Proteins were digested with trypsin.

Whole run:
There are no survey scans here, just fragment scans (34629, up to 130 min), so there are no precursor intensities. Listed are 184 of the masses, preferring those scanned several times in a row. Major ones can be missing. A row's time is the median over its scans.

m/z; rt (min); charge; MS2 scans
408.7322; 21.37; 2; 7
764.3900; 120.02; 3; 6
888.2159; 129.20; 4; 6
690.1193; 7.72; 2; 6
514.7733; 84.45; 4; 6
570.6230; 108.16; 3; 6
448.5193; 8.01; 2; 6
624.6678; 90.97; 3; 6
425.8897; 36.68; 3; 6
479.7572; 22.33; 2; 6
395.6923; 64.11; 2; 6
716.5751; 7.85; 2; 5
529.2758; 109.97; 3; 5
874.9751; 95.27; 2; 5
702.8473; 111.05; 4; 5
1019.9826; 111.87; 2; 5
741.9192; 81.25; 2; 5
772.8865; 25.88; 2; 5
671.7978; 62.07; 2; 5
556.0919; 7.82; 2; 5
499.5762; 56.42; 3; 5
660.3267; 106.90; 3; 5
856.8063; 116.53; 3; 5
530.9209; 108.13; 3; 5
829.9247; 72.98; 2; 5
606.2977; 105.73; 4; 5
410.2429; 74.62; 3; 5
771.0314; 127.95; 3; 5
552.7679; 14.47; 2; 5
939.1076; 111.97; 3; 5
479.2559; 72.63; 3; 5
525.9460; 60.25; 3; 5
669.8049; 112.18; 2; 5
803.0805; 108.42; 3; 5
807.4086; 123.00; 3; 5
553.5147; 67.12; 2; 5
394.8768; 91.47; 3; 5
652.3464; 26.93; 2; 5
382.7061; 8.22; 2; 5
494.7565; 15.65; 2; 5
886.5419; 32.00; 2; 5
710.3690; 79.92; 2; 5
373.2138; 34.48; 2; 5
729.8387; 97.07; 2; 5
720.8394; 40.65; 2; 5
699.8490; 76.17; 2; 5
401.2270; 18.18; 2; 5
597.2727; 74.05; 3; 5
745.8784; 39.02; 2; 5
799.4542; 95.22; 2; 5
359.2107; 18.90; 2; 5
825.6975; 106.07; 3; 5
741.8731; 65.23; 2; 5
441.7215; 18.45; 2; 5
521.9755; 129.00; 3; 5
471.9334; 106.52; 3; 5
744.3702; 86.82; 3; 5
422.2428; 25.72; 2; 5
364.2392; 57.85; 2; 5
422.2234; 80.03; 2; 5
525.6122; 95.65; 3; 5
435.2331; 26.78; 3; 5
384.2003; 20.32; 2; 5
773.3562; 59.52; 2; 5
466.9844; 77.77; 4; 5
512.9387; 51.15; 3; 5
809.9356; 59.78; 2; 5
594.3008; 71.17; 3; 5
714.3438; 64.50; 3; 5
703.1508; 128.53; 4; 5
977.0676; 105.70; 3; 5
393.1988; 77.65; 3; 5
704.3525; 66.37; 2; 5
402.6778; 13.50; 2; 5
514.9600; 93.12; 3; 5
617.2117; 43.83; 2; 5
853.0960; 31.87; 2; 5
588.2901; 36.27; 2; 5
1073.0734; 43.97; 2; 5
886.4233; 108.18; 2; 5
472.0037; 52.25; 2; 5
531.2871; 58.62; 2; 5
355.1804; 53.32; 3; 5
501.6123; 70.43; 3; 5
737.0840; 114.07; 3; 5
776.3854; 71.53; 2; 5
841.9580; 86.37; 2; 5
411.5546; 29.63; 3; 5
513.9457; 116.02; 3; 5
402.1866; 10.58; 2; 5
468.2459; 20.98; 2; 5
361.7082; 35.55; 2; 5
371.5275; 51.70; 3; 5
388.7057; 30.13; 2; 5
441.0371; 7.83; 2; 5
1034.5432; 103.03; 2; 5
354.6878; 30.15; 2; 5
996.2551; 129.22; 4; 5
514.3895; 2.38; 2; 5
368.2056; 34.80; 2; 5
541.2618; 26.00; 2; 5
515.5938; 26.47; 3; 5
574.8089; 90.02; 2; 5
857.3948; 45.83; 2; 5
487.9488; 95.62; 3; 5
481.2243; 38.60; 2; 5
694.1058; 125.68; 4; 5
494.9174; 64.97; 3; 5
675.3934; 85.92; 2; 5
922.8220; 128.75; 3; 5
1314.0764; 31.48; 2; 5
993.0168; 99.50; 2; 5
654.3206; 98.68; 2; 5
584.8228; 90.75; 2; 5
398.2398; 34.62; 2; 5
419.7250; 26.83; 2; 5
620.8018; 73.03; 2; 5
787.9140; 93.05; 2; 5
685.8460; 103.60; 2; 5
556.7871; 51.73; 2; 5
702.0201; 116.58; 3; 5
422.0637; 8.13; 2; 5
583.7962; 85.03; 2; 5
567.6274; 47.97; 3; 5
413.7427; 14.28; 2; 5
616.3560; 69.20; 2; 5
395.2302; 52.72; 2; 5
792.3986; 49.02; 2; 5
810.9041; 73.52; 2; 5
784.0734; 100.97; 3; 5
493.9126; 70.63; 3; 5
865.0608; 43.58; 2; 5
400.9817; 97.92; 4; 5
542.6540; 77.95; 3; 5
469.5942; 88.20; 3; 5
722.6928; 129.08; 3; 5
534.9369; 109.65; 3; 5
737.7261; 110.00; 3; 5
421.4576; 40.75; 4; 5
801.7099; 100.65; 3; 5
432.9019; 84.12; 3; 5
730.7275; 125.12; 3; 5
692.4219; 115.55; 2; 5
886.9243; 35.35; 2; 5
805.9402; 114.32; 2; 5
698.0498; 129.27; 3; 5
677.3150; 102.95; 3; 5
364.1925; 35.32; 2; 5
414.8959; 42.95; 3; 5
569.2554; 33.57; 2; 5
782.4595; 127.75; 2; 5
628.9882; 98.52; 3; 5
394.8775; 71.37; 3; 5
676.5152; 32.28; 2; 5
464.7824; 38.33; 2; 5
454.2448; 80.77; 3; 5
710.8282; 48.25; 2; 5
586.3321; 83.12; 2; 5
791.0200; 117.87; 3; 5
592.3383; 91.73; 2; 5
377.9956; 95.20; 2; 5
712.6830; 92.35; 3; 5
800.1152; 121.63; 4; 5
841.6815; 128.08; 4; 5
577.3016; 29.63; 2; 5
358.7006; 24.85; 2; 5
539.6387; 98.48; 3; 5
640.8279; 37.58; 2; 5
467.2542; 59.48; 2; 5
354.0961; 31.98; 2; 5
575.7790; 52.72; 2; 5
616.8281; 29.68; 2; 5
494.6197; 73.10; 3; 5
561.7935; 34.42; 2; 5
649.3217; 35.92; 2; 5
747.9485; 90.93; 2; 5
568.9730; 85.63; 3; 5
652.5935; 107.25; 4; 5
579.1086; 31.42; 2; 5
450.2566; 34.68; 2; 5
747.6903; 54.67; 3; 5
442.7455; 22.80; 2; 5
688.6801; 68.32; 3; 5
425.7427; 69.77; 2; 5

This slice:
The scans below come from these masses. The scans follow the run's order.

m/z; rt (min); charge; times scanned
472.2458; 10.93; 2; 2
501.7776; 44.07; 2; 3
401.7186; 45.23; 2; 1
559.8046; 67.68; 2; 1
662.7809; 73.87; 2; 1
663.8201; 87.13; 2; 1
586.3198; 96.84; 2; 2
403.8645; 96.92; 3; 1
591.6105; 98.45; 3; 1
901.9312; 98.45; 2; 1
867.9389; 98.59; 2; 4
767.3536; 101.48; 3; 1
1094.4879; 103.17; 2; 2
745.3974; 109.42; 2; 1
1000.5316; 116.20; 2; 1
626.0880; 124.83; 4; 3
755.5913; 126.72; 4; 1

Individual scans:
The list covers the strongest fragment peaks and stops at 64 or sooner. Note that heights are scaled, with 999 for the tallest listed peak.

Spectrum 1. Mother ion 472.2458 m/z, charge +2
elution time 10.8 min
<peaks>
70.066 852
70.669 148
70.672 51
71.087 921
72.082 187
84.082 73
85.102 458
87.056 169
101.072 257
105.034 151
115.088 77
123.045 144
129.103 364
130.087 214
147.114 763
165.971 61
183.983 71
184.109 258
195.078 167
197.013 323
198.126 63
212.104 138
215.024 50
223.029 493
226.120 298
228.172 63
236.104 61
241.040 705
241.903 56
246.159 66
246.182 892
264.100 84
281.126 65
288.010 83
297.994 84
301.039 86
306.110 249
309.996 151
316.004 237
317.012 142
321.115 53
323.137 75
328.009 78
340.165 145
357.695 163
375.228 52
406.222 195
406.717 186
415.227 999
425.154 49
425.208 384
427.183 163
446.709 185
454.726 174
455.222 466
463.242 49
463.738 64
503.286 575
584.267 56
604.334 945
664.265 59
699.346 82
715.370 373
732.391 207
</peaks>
Likeliest peptide: NPQTGAEVK
Probability: 99%
Assignments:
- Imm-P, 70.066
- Imm-V, 72.082
- Imm-K-NH3, 84.082
- a1, 87.056
- Imm-Q, 101.072
- y1-H2O, 129.103
- y1-NH3, 130.087
- y1, 147.114
- a2, 184.109
- b2-NH3, 195.078
- internal PQ-CO, 198.126
- b2, 212.104
- internal PQ, 226.120
- y2-H2O, 228.172
- y2, 246.182
- b3-NH3, 323.137
- b3, 340.165
- y7-H2O^2, 357.695
- y3, 375.228
- y8-H2O^2, 406.222
- y8-NH3^2, 406.717
- y8^2, 415.227
- parent-H2O^2, 463.242
- parent-NH3^2, 463.738
- y5, 503.286
- internal PQTGAE, 584.267
- y6, 604.334
- y7-NH3, 715.370
- y7, 732.391

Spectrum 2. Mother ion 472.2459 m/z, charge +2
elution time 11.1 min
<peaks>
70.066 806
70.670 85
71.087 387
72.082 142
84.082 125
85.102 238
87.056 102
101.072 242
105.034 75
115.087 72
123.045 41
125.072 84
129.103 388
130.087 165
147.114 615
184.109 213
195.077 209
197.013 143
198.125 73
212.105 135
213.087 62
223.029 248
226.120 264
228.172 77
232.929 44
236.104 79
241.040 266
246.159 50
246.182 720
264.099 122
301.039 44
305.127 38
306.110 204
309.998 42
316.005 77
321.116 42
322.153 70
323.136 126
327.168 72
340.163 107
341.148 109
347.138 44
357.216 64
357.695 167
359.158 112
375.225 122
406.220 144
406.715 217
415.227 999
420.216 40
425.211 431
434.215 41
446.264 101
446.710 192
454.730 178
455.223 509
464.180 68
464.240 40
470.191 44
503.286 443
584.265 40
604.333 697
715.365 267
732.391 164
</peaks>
The same precursor as scan 1 and at about the same time. Recurring here: that scan's b3, y1, y2, y3, y5, y6, y7 and y8^2.
Likeliest peptide: NPQTGAEVK
Probability: 99%
Assignments:
- Imm-P, 70.066
- Imm-V, 72.082
- Imm-K-NH3, 84.082
- a1, 87.056
- Imm-Q, 101.072
- y1-H2O, 129.103
- y1-NH3, 130.087
- y1, 147.114
- a2, 184.109
- b2-NH3, 195.077
- internal PQ-CO, 198.125
- b2, 212.105
- internal PQ, 226.120
- y2-H2O, 228.172
- y2, 246.182
- b3-H2O, 322.153
- b3-NH3, 323.136
- internal PQT, 327.168
- b3, 340.163
- y3-H2O, 357.216
- y7-H2O^2, 357.695
- internal TGAE, 359.158
- y3, 375.225
- y8-H2O^2, 406.220
- y8-NH3^2, 406.715
- y8^2, 415.227
- y4, 446.264
- y5, 503.286
- y6, 604.333
- y7-NH3, 715.365
- y7, 732.391

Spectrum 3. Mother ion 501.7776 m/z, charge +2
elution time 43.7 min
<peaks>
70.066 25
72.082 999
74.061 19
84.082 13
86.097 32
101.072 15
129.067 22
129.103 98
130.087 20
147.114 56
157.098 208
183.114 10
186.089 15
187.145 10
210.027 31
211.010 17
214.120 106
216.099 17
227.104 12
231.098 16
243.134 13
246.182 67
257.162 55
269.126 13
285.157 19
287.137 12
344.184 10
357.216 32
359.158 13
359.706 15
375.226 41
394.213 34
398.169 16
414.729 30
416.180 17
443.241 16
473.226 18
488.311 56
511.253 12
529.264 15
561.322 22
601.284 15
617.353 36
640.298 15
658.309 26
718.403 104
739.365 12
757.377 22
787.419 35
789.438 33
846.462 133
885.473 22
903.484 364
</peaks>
Likeliest peptide: VGGATEIEVK
Probability: 90%
Also possible: VGGATELEVK (prob. 10%)
I/L variants: identical fragment masses.
Assignments under the best match:
- Imm-V, 72.082
- Imm-T, 74.061
- Imm-K-NH3, 84.082
- Imm-L/I, 86.097
- internal GA-CO, 101.072
- internal GA, 129.067
- a2, 129.103
- y1-NH3, 130.087
- y1, 147.114
- b2, 157.098
- internal GGA, 186.089
- b3, 214.120
- internal TE, 231.098
- internal EI, 243.134
- y2, 246.182
- a4, 257.162
- b4, 285.157
- internal GGAT, 287.137
- internal TEI, 344.184
- y3-H2O, 357.216
- internal GATE, 359.158
- y6^2, 359.706
- y3, 375.226
- y8-H2O^2, 414.729
- y9-H2O^2, 443.241
- internal TEIE, 473.226
- y4, 488.311
- y5, 617.353
- y6, 718.403
- b8-H2O, 739.365
- b8, 757.377
- y7, 789.438
- y8, 846.462
- y9-H2O, 885.473
- y9, 903.484

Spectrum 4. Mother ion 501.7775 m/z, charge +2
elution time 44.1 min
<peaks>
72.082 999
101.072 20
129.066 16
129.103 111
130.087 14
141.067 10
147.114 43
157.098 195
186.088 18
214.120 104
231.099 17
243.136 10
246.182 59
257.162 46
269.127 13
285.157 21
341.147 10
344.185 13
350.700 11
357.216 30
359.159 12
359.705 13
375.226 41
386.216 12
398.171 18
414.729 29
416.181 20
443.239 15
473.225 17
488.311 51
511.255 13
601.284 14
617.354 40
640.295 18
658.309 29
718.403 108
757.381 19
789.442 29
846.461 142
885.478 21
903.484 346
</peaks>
The same precursor as scan 3 and at about the same time. Shared peaks include scan 3's y3, y4, y5, y6, y6^2, y7, y8 and y9.
Likeliest peptide: VGGATEIEVK
Probability: 90%
Also possible: VGGATELEVK (prob. 10%)
I/L variants: identical fragment masses.
Assignments under the best match:
- Imm-V, 72.082
- internal GA-CO, 101.072
- internal GA, 129.066
- a2, 129.103
- y1-NH3, 130.087
- y1, 147.114
- b2, 157.098
- internal GGA, 186.088
- b3, 214.120
- internal TE, 231.099
- internal EI, 243.136
- y2, 246.182
- a4, 257.162
- b4, 285.157
- internal TEI, 344.185
- y6-H2O^2, 350.700
- y3-H2O, 357.216
- internal GATE, 359.159
- y6^2, 359.705
- y3, 375.226
- y7-H2O^2, 386.216
- y8-H2O^2, 414.729
- y9-H2O^2, 443.239
- internal TEIE, 473.225
- y4, 488.311
- y5, 617.354
- y6, 718.403
- b8, 757.381
- y7, 789.442
- y8, 846.461
- y9-H2O, 885.478
- y9, 903.484

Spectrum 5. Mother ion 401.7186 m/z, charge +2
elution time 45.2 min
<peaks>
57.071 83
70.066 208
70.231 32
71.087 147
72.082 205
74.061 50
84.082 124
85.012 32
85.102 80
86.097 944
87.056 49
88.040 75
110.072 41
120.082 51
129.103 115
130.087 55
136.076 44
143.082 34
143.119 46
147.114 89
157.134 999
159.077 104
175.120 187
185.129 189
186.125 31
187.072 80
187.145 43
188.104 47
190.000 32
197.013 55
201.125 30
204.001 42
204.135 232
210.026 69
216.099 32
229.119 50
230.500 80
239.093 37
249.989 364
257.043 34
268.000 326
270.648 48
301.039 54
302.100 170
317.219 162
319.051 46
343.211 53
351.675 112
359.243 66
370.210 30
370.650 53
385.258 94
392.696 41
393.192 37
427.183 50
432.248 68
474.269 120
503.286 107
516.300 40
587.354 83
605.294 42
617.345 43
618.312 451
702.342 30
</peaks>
Likeliest peptide: ALDADLGK
Probability: 99%
Assignments:
- Imm-K-NH3, 84.082
- Imm-L/I, 86.097
- Imm-D, 88.040
- y1-H2O, 129.103
- y1-NH3, 130.087
- y1, 147.114
- a2, 157.134
- internal DA-CO, 159.077
- b2, 185.129
- y2-H2O, 186.125
- internal DA, 187.072
- internal LD-CO, 201.125
- y2, 204.135
- internal LD, 229.119
- internal DAD, 302.100
- y3, 317.219
- y4, 432.248
- y5, 503.286
- y6, 618.312

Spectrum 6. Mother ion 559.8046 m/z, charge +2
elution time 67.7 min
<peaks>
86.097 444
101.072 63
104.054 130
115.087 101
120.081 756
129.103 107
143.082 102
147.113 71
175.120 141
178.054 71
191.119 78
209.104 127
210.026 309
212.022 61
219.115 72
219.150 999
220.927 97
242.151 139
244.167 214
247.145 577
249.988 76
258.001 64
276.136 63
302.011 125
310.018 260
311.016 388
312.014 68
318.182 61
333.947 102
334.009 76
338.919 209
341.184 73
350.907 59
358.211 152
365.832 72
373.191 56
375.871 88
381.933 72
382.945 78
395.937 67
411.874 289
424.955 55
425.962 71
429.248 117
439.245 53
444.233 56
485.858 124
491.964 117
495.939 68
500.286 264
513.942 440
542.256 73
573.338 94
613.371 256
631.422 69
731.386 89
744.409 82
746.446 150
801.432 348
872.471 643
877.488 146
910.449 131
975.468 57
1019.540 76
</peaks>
Likeliest peptide: VFAGMIAANPK
Probability: 99%
Assignments:
- Imm-L/I, 86.097
- Imm-M, 104.054
- internal AA-CO, 115.087
- Imm-F, 120.081
- y1-H2O, 129.103
- internal AA, 143.082
- y1, 147.113
- internal FA-CO, 191.119
- internal FA, 219.115
- a2, 219.150
- y2, 244.167
- b2, 247.145
- internal FAG, 276.136
- b3, 318.182
- y3-NH3, 341.184
- y3, 358.211
- y4, 429.248
- y5, 500.286
- y6, 613.371
- y7, 744.409
- y8, 801.432
- y9, 872.471
- y10, 1019.540
Probable second peptide in the scan: AGLMDVSGLKK, charge 2, m/z 559.82; its peaks: b3 242.151, b4 373.191, y7 746.446, y8 877.488

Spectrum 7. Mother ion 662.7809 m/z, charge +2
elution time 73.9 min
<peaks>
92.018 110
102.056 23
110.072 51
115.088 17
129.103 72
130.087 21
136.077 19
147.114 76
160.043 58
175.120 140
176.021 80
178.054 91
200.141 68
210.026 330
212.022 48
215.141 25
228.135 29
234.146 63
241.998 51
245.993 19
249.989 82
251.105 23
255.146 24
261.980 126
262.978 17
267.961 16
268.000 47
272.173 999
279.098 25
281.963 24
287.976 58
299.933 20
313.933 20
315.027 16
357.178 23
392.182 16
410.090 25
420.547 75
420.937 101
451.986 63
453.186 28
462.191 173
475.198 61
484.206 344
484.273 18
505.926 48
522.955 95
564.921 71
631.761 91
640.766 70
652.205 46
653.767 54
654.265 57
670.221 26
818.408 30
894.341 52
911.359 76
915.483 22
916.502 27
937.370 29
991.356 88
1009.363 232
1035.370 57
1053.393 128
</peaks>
Likeliest peptide: no reliable match

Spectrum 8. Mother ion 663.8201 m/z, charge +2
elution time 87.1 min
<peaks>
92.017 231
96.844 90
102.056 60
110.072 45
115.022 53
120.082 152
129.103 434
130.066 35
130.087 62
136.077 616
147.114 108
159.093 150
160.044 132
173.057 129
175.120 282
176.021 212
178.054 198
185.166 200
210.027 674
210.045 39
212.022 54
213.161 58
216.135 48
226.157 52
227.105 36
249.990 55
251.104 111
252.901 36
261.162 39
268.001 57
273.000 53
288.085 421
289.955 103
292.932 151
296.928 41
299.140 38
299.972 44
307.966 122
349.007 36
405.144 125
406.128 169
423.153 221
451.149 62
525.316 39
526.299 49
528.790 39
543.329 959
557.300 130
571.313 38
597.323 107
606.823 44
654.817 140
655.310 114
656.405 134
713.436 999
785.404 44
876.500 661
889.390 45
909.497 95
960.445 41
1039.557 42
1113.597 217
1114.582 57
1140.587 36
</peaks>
Likeliest peptide: GDDYYGLPTAVR
Probability: 99%
Assignments:
- Imm-Y, 136.077
- b2, 173.057
- y1, 175.120
- b3, 288.085
- a4, 423.153
- b4, 451.149
- y5-H2O, 525.316
- y5-NH3, 526.299
- y5, 543.329
- parent-H2O^2, 654.817
- parent-NH3^2, 655.310
- y7, 713.436
- y8, 876.500
- y9, 1039.557

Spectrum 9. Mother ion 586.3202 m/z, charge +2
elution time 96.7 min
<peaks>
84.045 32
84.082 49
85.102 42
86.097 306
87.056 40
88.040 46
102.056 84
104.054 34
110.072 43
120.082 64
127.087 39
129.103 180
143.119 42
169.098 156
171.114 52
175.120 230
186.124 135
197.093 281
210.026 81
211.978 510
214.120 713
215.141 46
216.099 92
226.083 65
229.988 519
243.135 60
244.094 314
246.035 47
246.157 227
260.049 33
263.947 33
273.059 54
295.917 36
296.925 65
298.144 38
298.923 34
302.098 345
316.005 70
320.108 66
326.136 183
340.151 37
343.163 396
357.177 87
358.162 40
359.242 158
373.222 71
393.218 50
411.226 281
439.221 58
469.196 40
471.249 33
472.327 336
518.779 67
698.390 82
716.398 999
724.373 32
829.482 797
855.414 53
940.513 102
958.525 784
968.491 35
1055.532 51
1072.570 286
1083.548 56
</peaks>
Likeliest peptide: VNELEDLIAR
Probability: 99%
Assignments:
- Imm-E-H2O, 84.045
- Imm-L/I, 86.097
- Imm-N, 87.056
- Imm-D, 88.040
- Imm-E, 102.056
- y1, 175.120
- a2, 186.124
- b2-NH3, 197.093
- b2, 214.120
- internal EL-CO, 215.141
- internal NE-CO, 216.099
- internal NE-H2O, 226.083
- internal EL, 243.135
- internal NE, 244.094
- y2, 246.157
- b3-NH3, 326.136
- internal LED-H2O, 340.151
- b3, 343.163
- internal NEL, 357.177
- internal LED, 358.162
- y3, 359.242
- b4-NH3, 439.221
- y8-NH3^2, 471.249
- y4, 472.327
- y6-H2O, 698.390
- y6, 716.398
- y7, 829.482
- y8-H2O, 940.513
- y8, 958.525
- y9-NH3, 1055.532
- y9, 1072.570

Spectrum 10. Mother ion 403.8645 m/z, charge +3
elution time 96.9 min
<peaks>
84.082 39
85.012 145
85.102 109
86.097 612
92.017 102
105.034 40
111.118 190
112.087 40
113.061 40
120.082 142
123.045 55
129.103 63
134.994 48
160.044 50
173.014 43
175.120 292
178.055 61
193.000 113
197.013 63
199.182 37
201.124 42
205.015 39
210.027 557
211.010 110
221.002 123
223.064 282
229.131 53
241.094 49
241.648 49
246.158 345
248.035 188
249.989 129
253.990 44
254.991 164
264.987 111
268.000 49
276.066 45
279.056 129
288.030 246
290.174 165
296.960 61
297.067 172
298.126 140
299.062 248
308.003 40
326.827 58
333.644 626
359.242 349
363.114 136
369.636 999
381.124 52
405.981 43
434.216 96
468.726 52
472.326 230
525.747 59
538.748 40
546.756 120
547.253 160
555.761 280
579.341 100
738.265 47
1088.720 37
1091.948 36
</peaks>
Relative to scan 9, this peptide measures about 37.95 Da heavier. The peaks in common include scan 9's y1, y2, y3 and y4.
Likeliest peptide: VNELEDLIAR with a calcium ion in place of two protons (+37.947 Da); the site is not settled
Probability: 90%
Assignments:
- Imm-L/I, 86.097
- Imm-R-NH3, 112.087
- y1, 175.120
- y2-NH3, 229.131
- y2, 246.158
- y3, 359.242
- y7^2, 434.216
- y4, 472.326
- y9-H2O^2, 546.756
- y9-NH3^2, 547.253
- y9^2, 555.761
- b6, 738.265

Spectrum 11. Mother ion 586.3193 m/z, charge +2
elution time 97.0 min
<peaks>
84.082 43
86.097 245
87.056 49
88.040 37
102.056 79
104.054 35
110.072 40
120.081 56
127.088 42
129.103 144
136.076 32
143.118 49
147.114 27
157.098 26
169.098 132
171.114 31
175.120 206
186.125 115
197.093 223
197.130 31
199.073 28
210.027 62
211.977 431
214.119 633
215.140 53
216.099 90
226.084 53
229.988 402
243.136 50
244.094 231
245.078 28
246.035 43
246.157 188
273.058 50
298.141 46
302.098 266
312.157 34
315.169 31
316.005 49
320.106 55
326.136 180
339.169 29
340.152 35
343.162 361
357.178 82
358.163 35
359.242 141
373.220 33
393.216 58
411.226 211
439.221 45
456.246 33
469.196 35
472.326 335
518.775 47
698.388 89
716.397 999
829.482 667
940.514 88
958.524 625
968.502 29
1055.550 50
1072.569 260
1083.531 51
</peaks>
Same precursor as scan 9 and at about the same time. Recurring here: that scan's y1, y2, y3, y4, y6, y7, y8 and y9.
Likeliest peptide: VNELEDLIAR
Probability: 99%
Assignments:
- Imm-L/I, 86.097
- Imm-N, 87.056
- Imm-D, 88.040
- Imm-E, 102.056
- y1, 175.120
- a2, 186.125
- b2-NH3, 197.093
- b2, 214.119
- internal EL-CO, 215.140
- internal NE-CO, 216.099
- internal NE-H2O, 226.084
- internal EL, 243.136
- internal NE, 244.094
- internal ED, 245.078
- y2, 246.157
- a3, 315.169
- b3-NH3, 326.136
- internal NEL-H2O, 339.169
- internal LED-H2O, 340.152
- b3, 343.162
- internal NEL, 357.178
- internal LED, 358.163
- y3, 359.242
- b4-NH3, 439.221
- b4, 456.246
- y4, 472.326
- y6-H2O, 698.388
- y6, 716.397
- y7, 829.482
- y8-H2O, 940.514
- y8, 958.524
- y9-NH3, 1055.550
- y9, 1072.569

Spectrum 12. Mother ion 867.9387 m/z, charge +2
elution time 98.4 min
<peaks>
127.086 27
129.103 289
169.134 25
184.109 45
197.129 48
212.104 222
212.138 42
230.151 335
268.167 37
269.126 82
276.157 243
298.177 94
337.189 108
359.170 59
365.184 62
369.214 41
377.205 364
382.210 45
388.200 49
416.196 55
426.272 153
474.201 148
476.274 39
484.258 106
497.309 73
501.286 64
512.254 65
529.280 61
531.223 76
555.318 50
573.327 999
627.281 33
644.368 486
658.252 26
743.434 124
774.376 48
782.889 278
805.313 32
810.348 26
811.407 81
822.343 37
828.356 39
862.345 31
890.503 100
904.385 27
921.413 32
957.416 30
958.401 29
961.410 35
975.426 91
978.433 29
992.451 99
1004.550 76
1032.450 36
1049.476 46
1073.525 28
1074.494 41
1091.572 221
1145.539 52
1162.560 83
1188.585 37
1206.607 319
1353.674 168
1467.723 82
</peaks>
Likeliest peptide: LGPNFDSNFVAPVTKE
Probability: 99%
Assignments:
- internal PV-CO, 169.134
- internal PN-CO, 184.109
- internal PV, 197.129
- internal PN, 212.104
- internal TK, 230.151
- b3, 268.167
- internal GPN, 269.126
- y2, 276.157
- internal PVT, 298.177
- b4-NH3, 365.184
- internal APVT, 369.214
- y3, 377.205
- b4, 382.210
- internal GPNF, 416.196
- internal PVTK, 426.272
- internal PNFD, 474.201
- y4, 476.274
- a5, 501.286
- b5-NH3, 512.254
- b5, 529.280
- y5-H2O, 555.318
- y5, 573.327
- b6-NH3, 627.281
- y6, 644.368
- y7, 743.434
- y14-NH3^2, 774.376
- y14^2, 782.889
- y15^2, 811.407
- b8-NH3, 828.356
- y8, 890.503
- b9-NH3, 975.426
- b9, 992.451
- y9, 1004.550
- b10-NH3, 1074.494
- y10, 1091.572
- b11-NH3, 1145.539
- b11, 1162.560
- y11-H2O, 1188.585
- y11, 1206.607
- y12, 1353.674
- y13, 1467.723

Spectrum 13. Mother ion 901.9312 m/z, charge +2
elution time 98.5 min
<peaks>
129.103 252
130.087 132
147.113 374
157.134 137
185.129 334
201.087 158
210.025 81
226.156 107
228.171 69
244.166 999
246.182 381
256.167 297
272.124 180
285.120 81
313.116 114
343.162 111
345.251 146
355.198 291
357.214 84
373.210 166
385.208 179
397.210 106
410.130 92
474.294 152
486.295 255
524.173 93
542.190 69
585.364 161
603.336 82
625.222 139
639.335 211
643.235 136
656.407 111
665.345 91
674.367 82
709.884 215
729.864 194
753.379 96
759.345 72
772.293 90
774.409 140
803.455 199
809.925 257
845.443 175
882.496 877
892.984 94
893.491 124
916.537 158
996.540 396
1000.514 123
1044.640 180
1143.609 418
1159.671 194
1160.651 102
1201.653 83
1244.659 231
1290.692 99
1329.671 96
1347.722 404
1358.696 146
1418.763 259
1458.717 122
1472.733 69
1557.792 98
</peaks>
Likeliest peptide: GDGTNNTFNPEAVLEPK
Probability: 99%
Assignments:
- y1-H2O, 129.103
- y1-NH3, 130.087
- y1, 147.113
- internal EA, 201.087
- y2-H2O, 226.156
- y2, 244.166
- b4-H2O, 313.116
- y3-H2O, 355.198
- y3, 373.210
- internal PEAV, 397.210
- y4, 486.295
- b6-NH3, 542.190
- y5, 585.364
- internal PEAVLE, 639.335
- b7-NH3, 643.235
- y6, 656.407
- y8, 882.496
- y9, 996.540
- y10, 1143.609
- y11, 1244.659
- y12, 1358.696
- y13, 1472.733
Probable second peptide in the scan: LAAEAGMDKLSLEEVVK, charge 2, m/z 901.98; its peaks: b2 185.129, y2 246.182, b3 256.167, y3 345.251, b4 385.208, y4 474.294, y5 603.336, y7 803.455, y8 916.537, b10 1000.514, y9 1044.640, b13 1329.671, y12 1347.722, y13 1418.763, b14 1458.717, b15 1557.792

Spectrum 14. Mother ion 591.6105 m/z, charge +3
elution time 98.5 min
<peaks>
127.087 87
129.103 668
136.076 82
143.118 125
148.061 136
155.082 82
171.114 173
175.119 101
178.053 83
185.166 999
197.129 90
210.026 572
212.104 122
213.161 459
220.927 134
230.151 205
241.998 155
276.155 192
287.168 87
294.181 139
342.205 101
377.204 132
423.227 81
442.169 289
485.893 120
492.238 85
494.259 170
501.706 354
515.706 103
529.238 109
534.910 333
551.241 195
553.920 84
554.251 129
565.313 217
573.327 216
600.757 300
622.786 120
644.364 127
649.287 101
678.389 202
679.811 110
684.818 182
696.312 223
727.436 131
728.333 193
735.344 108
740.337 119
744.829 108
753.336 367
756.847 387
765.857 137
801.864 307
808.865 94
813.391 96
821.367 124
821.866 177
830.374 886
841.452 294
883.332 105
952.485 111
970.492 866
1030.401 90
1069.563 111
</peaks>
Compared with scan 12, the neutral mass is about 37.95 Da heavier. Shared peaks include scan 12's y2, y3, y5 and y6. Moved by the same mass, divided by the ion's charge: scan 12's b9 to 1030.401, y14^2 to 801.864, y15^2 to 830.374.
Likeliest peptide: LGPNFDSNFVAPVTKE with a calcium ion in place of two protons (+37.947 Da); the site is not settled
Probability: 90%
Assignments:
- a2, 143.118
- y1, 148.061
- b2, 171.114
- y2, 276.155
- y5^2, 287.168
- y3, 377.204
- y9-NH3^2, 494.259
- y14^3, 534.910
- y15^3, 553.920
- y15^3 13C, 554.251
- y5, 573.327
- y11^2, 622.786
- y6, 644.364
- y12^2, 696.312
- y13-NH3^2, 744.829
- y13^2, 753.336
- y14^2, 801.864
- b15^2, 813.391
- y15-H2O^2, 821.367
- y15-NH3^2, 821.866
- y15^2, 830.374
- b8, 883.332
- b9, 1030.401

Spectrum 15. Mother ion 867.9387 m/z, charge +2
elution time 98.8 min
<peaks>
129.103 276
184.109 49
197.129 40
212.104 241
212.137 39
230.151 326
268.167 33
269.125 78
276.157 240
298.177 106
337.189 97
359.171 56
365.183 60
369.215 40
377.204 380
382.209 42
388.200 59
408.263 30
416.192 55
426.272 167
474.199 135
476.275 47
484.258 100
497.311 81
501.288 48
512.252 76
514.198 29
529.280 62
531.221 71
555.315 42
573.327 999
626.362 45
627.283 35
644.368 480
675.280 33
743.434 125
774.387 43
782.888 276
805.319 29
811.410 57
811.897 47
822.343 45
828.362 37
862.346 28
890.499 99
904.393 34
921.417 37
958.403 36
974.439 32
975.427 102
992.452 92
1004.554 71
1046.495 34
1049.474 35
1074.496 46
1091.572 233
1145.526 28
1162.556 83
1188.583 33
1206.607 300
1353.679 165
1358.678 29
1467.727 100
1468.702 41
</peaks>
The same precursor as scan 12 and at about the same time. Recurring here: scan 12's y8, y9, y10, y11, y12, y13, y14^2 and y15^2.
Likeliest peptide: LGPNFDSNFVAPVTKE
Probability: 99%
Assignments:
- internal PN-CO, 184.109
- internal PV, 197.129
- internal PN, 212.104
- internal TK, 230.151
- b3, 268.167
- internal GPN, 269.125
- y2, 276.157
- internal PVT, 298.177
- internal PNF, 359.171
- b4-NH3, 365.183
- internal APVT, 369.215
- y3, 377.204
- b4, 382.209
- internal GPNF, 416.192
- internal PVTK, 426.272
- internal PNFD, 474.199
- y4, 476.275
- a5, 501.288
- b5-NH3, 512.252
- b5, 529.280
- y5-H2O, 555.315
- y5, 573.327
- y6-H2O, 626.362
- b6-NH3, 627.283
- y6, 644.368
- internal PNFDSN, 675.280
- y7, 743.434
- y14^2, 782.888
- y15^2, 811.410
- b8-NH3, 828.362
- y8, 890.499
- b9-H2O, 974.439
- b9-NH3, 975.427
- b9, 992.452
- y9, 1004.554
- b10-NH3, 1074.496
- y10, 1091.572
- b11-NH3, 1145.526
- b11, 1162.556
- y11-H2O, 1188.583
- y11, 1206.607
- y12, 1353.679
- b13, 1358.678
- y13, 1467.727

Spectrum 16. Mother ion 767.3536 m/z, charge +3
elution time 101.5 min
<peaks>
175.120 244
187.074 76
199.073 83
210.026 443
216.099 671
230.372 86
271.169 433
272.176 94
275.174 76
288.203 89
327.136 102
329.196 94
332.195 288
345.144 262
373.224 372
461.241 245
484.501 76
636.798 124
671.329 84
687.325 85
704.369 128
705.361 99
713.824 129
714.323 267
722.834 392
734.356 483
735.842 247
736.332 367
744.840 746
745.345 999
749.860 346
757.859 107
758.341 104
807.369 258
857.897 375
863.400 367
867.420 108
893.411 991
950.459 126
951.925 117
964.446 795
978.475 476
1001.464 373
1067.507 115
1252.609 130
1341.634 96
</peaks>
Likeliest peptide: EGSAGIATDMSAADAIREEYSR
Probability: 90%
Assignments:
- y1, 175.120
- b2, 187.074
- internal GSA, 216.099
- b4-H2O, 327.136
- b4, 345.144
- b8, 687.325
- y13^2, 749.860
- y14^2, 807.369
- y15^2, 857.897
- y16^2, 893.411
- y18^2, 978.475

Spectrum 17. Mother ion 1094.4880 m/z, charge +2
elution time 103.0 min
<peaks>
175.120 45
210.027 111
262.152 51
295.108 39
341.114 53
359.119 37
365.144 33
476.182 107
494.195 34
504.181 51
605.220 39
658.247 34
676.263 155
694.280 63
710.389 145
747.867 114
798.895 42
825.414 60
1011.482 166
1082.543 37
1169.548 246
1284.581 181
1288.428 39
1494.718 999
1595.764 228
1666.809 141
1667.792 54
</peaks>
Likeliest peptide: EDGGYATPLDSAGEDATYISR
Probability: 99%
Assignments:
- y1, 175.120
- y2, 262.152
- b4-H2O, 341.114
- b4, 359.119
- b5-H2O, 504.181
- b7-H2O, 676.263
- b7, 694.280
- y6, 710.389
- y14^2, 747.867
- y7, 825.414
- y9, 1011.482
- y11, 1169.548
- y12, 1284.581
- y14, 1494.718
- y15, 1595.764
- y16, 1666.809

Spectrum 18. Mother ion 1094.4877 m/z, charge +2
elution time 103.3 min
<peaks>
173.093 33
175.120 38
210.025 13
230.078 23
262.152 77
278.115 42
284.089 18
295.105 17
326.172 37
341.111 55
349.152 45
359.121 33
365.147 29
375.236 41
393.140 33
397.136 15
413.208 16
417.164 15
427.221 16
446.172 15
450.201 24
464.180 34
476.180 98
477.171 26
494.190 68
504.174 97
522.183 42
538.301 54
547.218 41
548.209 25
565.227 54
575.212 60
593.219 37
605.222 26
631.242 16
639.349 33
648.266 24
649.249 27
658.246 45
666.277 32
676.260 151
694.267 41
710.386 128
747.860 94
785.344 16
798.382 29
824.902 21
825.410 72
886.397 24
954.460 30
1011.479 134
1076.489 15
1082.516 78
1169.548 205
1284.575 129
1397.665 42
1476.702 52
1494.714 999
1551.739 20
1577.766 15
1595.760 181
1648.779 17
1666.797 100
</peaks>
The same precursor as scan 17 and at about the same time. Shared peaks include that scan's y7, y9, y11, y12, y14, y14^2, y15 and y16.
Likeliest peptide: EDGGYATPLDSAGEDATYISR
Probability: 99%
Assignments:
- internal AT, 173.093
- y1, 175.120
- internal DGG, 230.078
- y2, 262.152
- internal GGY, 278.115
- b3-H2O, 284.089
- internal PLD, 326.172
- b4-H2O, 341.111
- internal GGYA, 349.152
- b4, 359.121
- y3, 375.236
- internal DGGY, 393.140
- internal PLDS, 413.208
- internal EDAT, 417.164
- internal TPLD, 427.221
- a5, 494.190
- b5-H2O, 504.174
- b5, 522.183
- y4, 538.301
- a6, 565.227
- b6-H2O, 575.212
- b6, 593.219
- y5, 639.349
- a7, 666.277
- b7-H2O, 676.260
- b7, 694.267
- y6, 710.386
- y14^2, 747.860
- y15^2, 798.382
- y16-H2O^2, 824.902
- y7, 825.410
- b9-H2O, 886.397
- y8, 954.460
- y9, 1011.479
- y10, 1082.516
- y11, 1169.548
- y12, 1284.575
- y13, 1397.665
- y14-H2O, 1476.702
- y14, 1494.714
- y15, 1595.760
- y16-H2O, 1648.779
- y16, 1666.797

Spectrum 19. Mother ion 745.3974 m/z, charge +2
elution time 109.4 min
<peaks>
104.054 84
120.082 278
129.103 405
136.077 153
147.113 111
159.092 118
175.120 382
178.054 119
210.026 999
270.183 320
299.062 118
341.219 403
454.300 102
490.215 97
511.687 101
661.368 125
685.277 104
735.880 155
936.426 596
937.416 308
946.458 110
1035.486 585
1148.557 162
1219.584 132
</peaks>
Likeliest peptide: GVLALVC(+57.02)DSTNALR isolated at M+1
Probability: 90%
Assignments:
- a2, 129.103
- y1, 175.120
- b3, 270.183
- b4, 341.219
- b5, 454.300
- y6, 661.368
- y8, 936.426
- y9, 1035.486

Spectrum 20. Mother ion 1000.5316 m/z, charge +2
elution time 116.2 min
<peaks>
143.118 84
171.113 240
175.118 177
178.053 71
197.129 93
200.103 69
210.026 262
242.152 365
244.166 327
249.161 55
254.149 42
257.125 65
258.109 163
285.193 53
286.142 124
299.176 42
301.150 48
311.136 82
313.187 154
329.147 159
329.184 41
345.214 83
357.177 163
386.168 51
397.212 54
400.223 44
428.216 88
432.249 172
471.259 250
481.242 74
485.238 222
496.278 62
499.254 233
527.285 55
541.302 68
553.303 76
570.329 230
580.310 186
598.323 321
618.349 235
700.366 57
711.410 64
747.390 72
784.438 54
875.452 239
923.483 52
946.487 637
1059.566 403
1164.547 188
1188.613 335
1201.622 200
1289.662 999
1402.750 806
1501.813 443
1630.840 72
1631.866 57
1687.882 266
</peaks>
Likeliest peptide: GIAAGEVITEIAQESVSTPK
Probability: 99%
Assignments:
- a2, 143.118
- b2, 171.113
- internal AQ, 200.103
- b3, 242.152
- y2, 244.166
- internal QE, 258.109
- a4, 285.193
- internal GEV, 286.142
- internal AQE-H2O, 311.136
- b4, 313.187
- internal AQE, 329.147
- y3, 345.214
- internal AGEV, 357.177
- y4, 432.249
- a6, 471.259
- b6-H2O, 481.242
- b6, 499.254
- a7, 570.329
- b7-H2O, 580.310
- b7, 598.323
- y6, 618.349
- b8, 711.410
- y7, 747.390
- y8, 875.452
- b10-H2O, 923.483
- y9, 946.487
- y10, 1059.566
- y11, 1188.613
- y12, 1289.662
- y13, 1402.750
- y14, 1501.813
- y15, 1630.840
- y16, 1687.882

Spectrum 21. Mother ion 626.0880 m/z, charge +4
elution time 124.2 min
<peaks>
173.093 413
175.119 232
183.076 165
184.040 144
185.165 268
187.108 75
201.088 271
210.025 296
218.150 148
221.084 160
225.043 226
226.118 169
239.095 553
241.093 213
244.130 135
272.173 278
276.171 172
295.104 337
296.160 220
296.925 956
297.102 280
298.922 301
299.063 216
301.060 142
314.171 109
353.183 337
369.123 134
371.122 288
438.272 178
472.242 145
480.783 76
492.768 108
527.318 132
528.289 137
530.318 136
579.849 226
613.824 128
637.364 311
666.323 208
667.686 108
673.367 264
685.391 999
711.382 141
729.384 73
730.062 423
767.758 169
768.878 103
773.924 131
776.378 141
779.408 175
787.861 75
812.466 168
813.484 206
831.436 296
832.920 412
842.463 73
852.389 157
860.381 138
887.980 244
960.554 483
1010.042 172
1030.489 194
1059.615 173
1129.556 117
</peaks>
Likeliest peptide: EALGIDKIDSWDVVFKPEQLAK
Probability: 99%
Assignments:
- a2, 173.093
- b2-H2O, 183.076
- b2, 201.088
- y2, 218.150
- b3-H2O, 296.160
- b3, 314.171
- b4-H2O, 353.183
- internal DKID, 472.242
- y8^2, 480.783
- y9^2, 530.318
- y10^2, 579.849
- y11^2, 637.364
- y17^3, 673.367
- y6, 685.391
- y19^3, 730.062
- y20^3, 767.758
- y13^2, 773.924
- y7, 813.484
- y14^2, 831.436
- y15^2, 887.980
- y8, 960.554
- y9, 1059.615

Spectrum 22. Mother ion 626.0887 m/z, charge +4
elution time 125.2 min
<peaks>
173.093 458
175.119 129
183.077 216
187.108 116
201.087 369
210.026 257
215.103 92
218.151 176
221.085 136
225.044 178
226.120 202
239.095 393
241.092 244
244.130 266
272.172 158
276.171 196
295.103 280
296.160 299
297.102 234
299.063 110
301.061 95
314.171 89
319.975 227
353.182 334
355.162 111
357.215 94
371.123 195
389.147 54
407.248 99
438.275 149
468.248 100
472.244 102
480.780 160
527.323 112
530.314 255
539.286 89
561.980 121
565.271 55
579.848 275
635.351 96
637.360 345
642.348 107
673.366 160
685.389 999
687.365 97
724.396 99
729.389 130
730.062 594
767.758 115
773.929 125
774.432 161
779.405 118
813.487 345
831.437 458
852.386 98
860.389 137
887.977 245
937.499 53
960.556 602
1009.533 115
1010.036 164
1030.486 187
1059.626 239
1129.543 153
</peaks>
The same precursor as scan 21. The peaks in common include that scan's y10^2, y11^2, y13^2, y14^2, y15^2, y17^3, y19^3 and y20^3.
Likeliest peptide: EALGIDKIDSWDVVFKPEQLAK
Probability: 99%
Assignments:
- a2, 173.093
- b2-H2O, 183.077
- internal DV-CO, 187.108
- b2, 201.087
- internal DV, 215.103
- y2, 218.151
- internal DK, 244.130
- internal FK, 276.171
- b3-H2O, 296.160
- b3, 314.171
- b4-H2O, 353.182
- internal PEQ, 355.162
- internal IDK, 357.215
- internal DSW, 389.147
- y7^2, 407.248
- internal PEQL, 468.248
- internal DKID, 472.244
- y8^2, 480.780
- y9^2, 530.314
- internal PEQLA, 539.286
- y10^2, 579.848
- y11^2, 637.360
- y17^3, 673.366
- y6, 685.389
- y19^3, 730.062
- y20^3, 767.758
- y13^2, 773.929
- y13^2 13C, 774.432
- y7, 813.487
- y14^2, 831.437
- y15^2, 887.977
- b9-H2O, 937.499
- y8, 960.556
- y17^2, 1009.533
- y17^2 13C, 1010.036
- y9, 1059.626

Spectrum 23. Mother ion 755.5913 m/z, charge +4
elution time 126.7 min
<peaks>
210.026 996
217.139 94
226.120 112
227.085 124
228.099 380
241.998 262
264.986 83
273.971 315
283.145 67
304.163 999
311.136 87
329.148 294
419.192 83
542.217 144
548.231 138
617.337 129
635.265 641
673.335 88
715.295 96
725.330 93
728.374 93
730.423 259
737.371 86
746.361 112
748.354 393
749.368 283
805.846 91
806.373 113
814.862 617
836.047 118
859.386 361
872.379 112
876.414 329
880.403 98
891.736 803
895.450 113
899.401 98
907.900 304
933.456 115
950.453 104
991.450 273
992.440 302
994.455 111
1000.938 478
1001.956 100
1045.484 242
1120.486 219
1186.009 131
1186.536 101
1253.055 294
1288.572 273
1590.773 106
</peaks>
Likeliest peptide: SASTPAGGGSFVWADPFLIEDQLSEDER with a potassium ion in place of a proton (+37.956 Da) (unlocalised)
Probability: 90%
Assignments:
- internal PAG, 226.120
- b3-H2O, 228.099
- y2, 304.163
- b4-H2O, 329.148
- y3, 419.192
- y4, 548.231
- y5, 635.265
- y6, 748.354
- y7-NH3, 859.386
- y14^2, 872.379
- y7, 876.414
- y15^2, 907.900
- y8, 991.450
- y16-NH3^2, 992.440
- y16^2, 1000.938
- y9, 1120.486
- y22^2, 1253.055
- y23^2, 1288.572
- y13, 1590.773

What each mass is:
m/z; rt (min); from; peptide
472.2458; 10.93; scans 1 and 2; NPQTGAEVK
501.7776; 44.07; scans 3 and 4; VGGATEIEVK
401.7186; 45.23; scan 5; ALDADLGK
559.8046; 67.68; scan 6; VFAGMIAANPK
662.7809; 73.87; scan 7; unknown
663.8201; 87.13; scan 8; GDDYYGLPTAVR
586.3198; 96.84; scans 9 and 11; VNELEDLIAR
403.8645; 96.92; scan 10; VNELEDLIAR + a calcium ion in place of two protons (+37.947 Da) (site open)
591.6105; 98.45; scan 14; LGPNFDSNFVAPVTKE with a calcium ion in place of two protons (+37.947 Da); the site is not settled
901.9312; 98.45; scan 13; GDGTNNTFNPEAVLEPK
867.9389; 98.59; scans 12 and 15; LGPNFDSNFVAPVTKE
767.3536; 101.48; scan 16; EGSAGIATDMSAADAIREEYSR
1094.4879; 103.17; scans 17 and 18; EDGGYATPLDSAGEDATYISR
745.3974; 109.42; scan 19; GVLALVC(+57.02)DSTNALR isolated at M+1
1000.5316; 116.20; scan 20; GIAAGEVITEIAQESVSTPK
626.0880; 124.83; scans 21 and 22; EALGIDKIDSWDVVFKPEQLAK
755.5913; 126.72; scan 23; SASTPAGGGSFVWADPFLIEDQLSEDER, carrying a potassium ion in place of a proton (+37.956 Da) at an undetermined site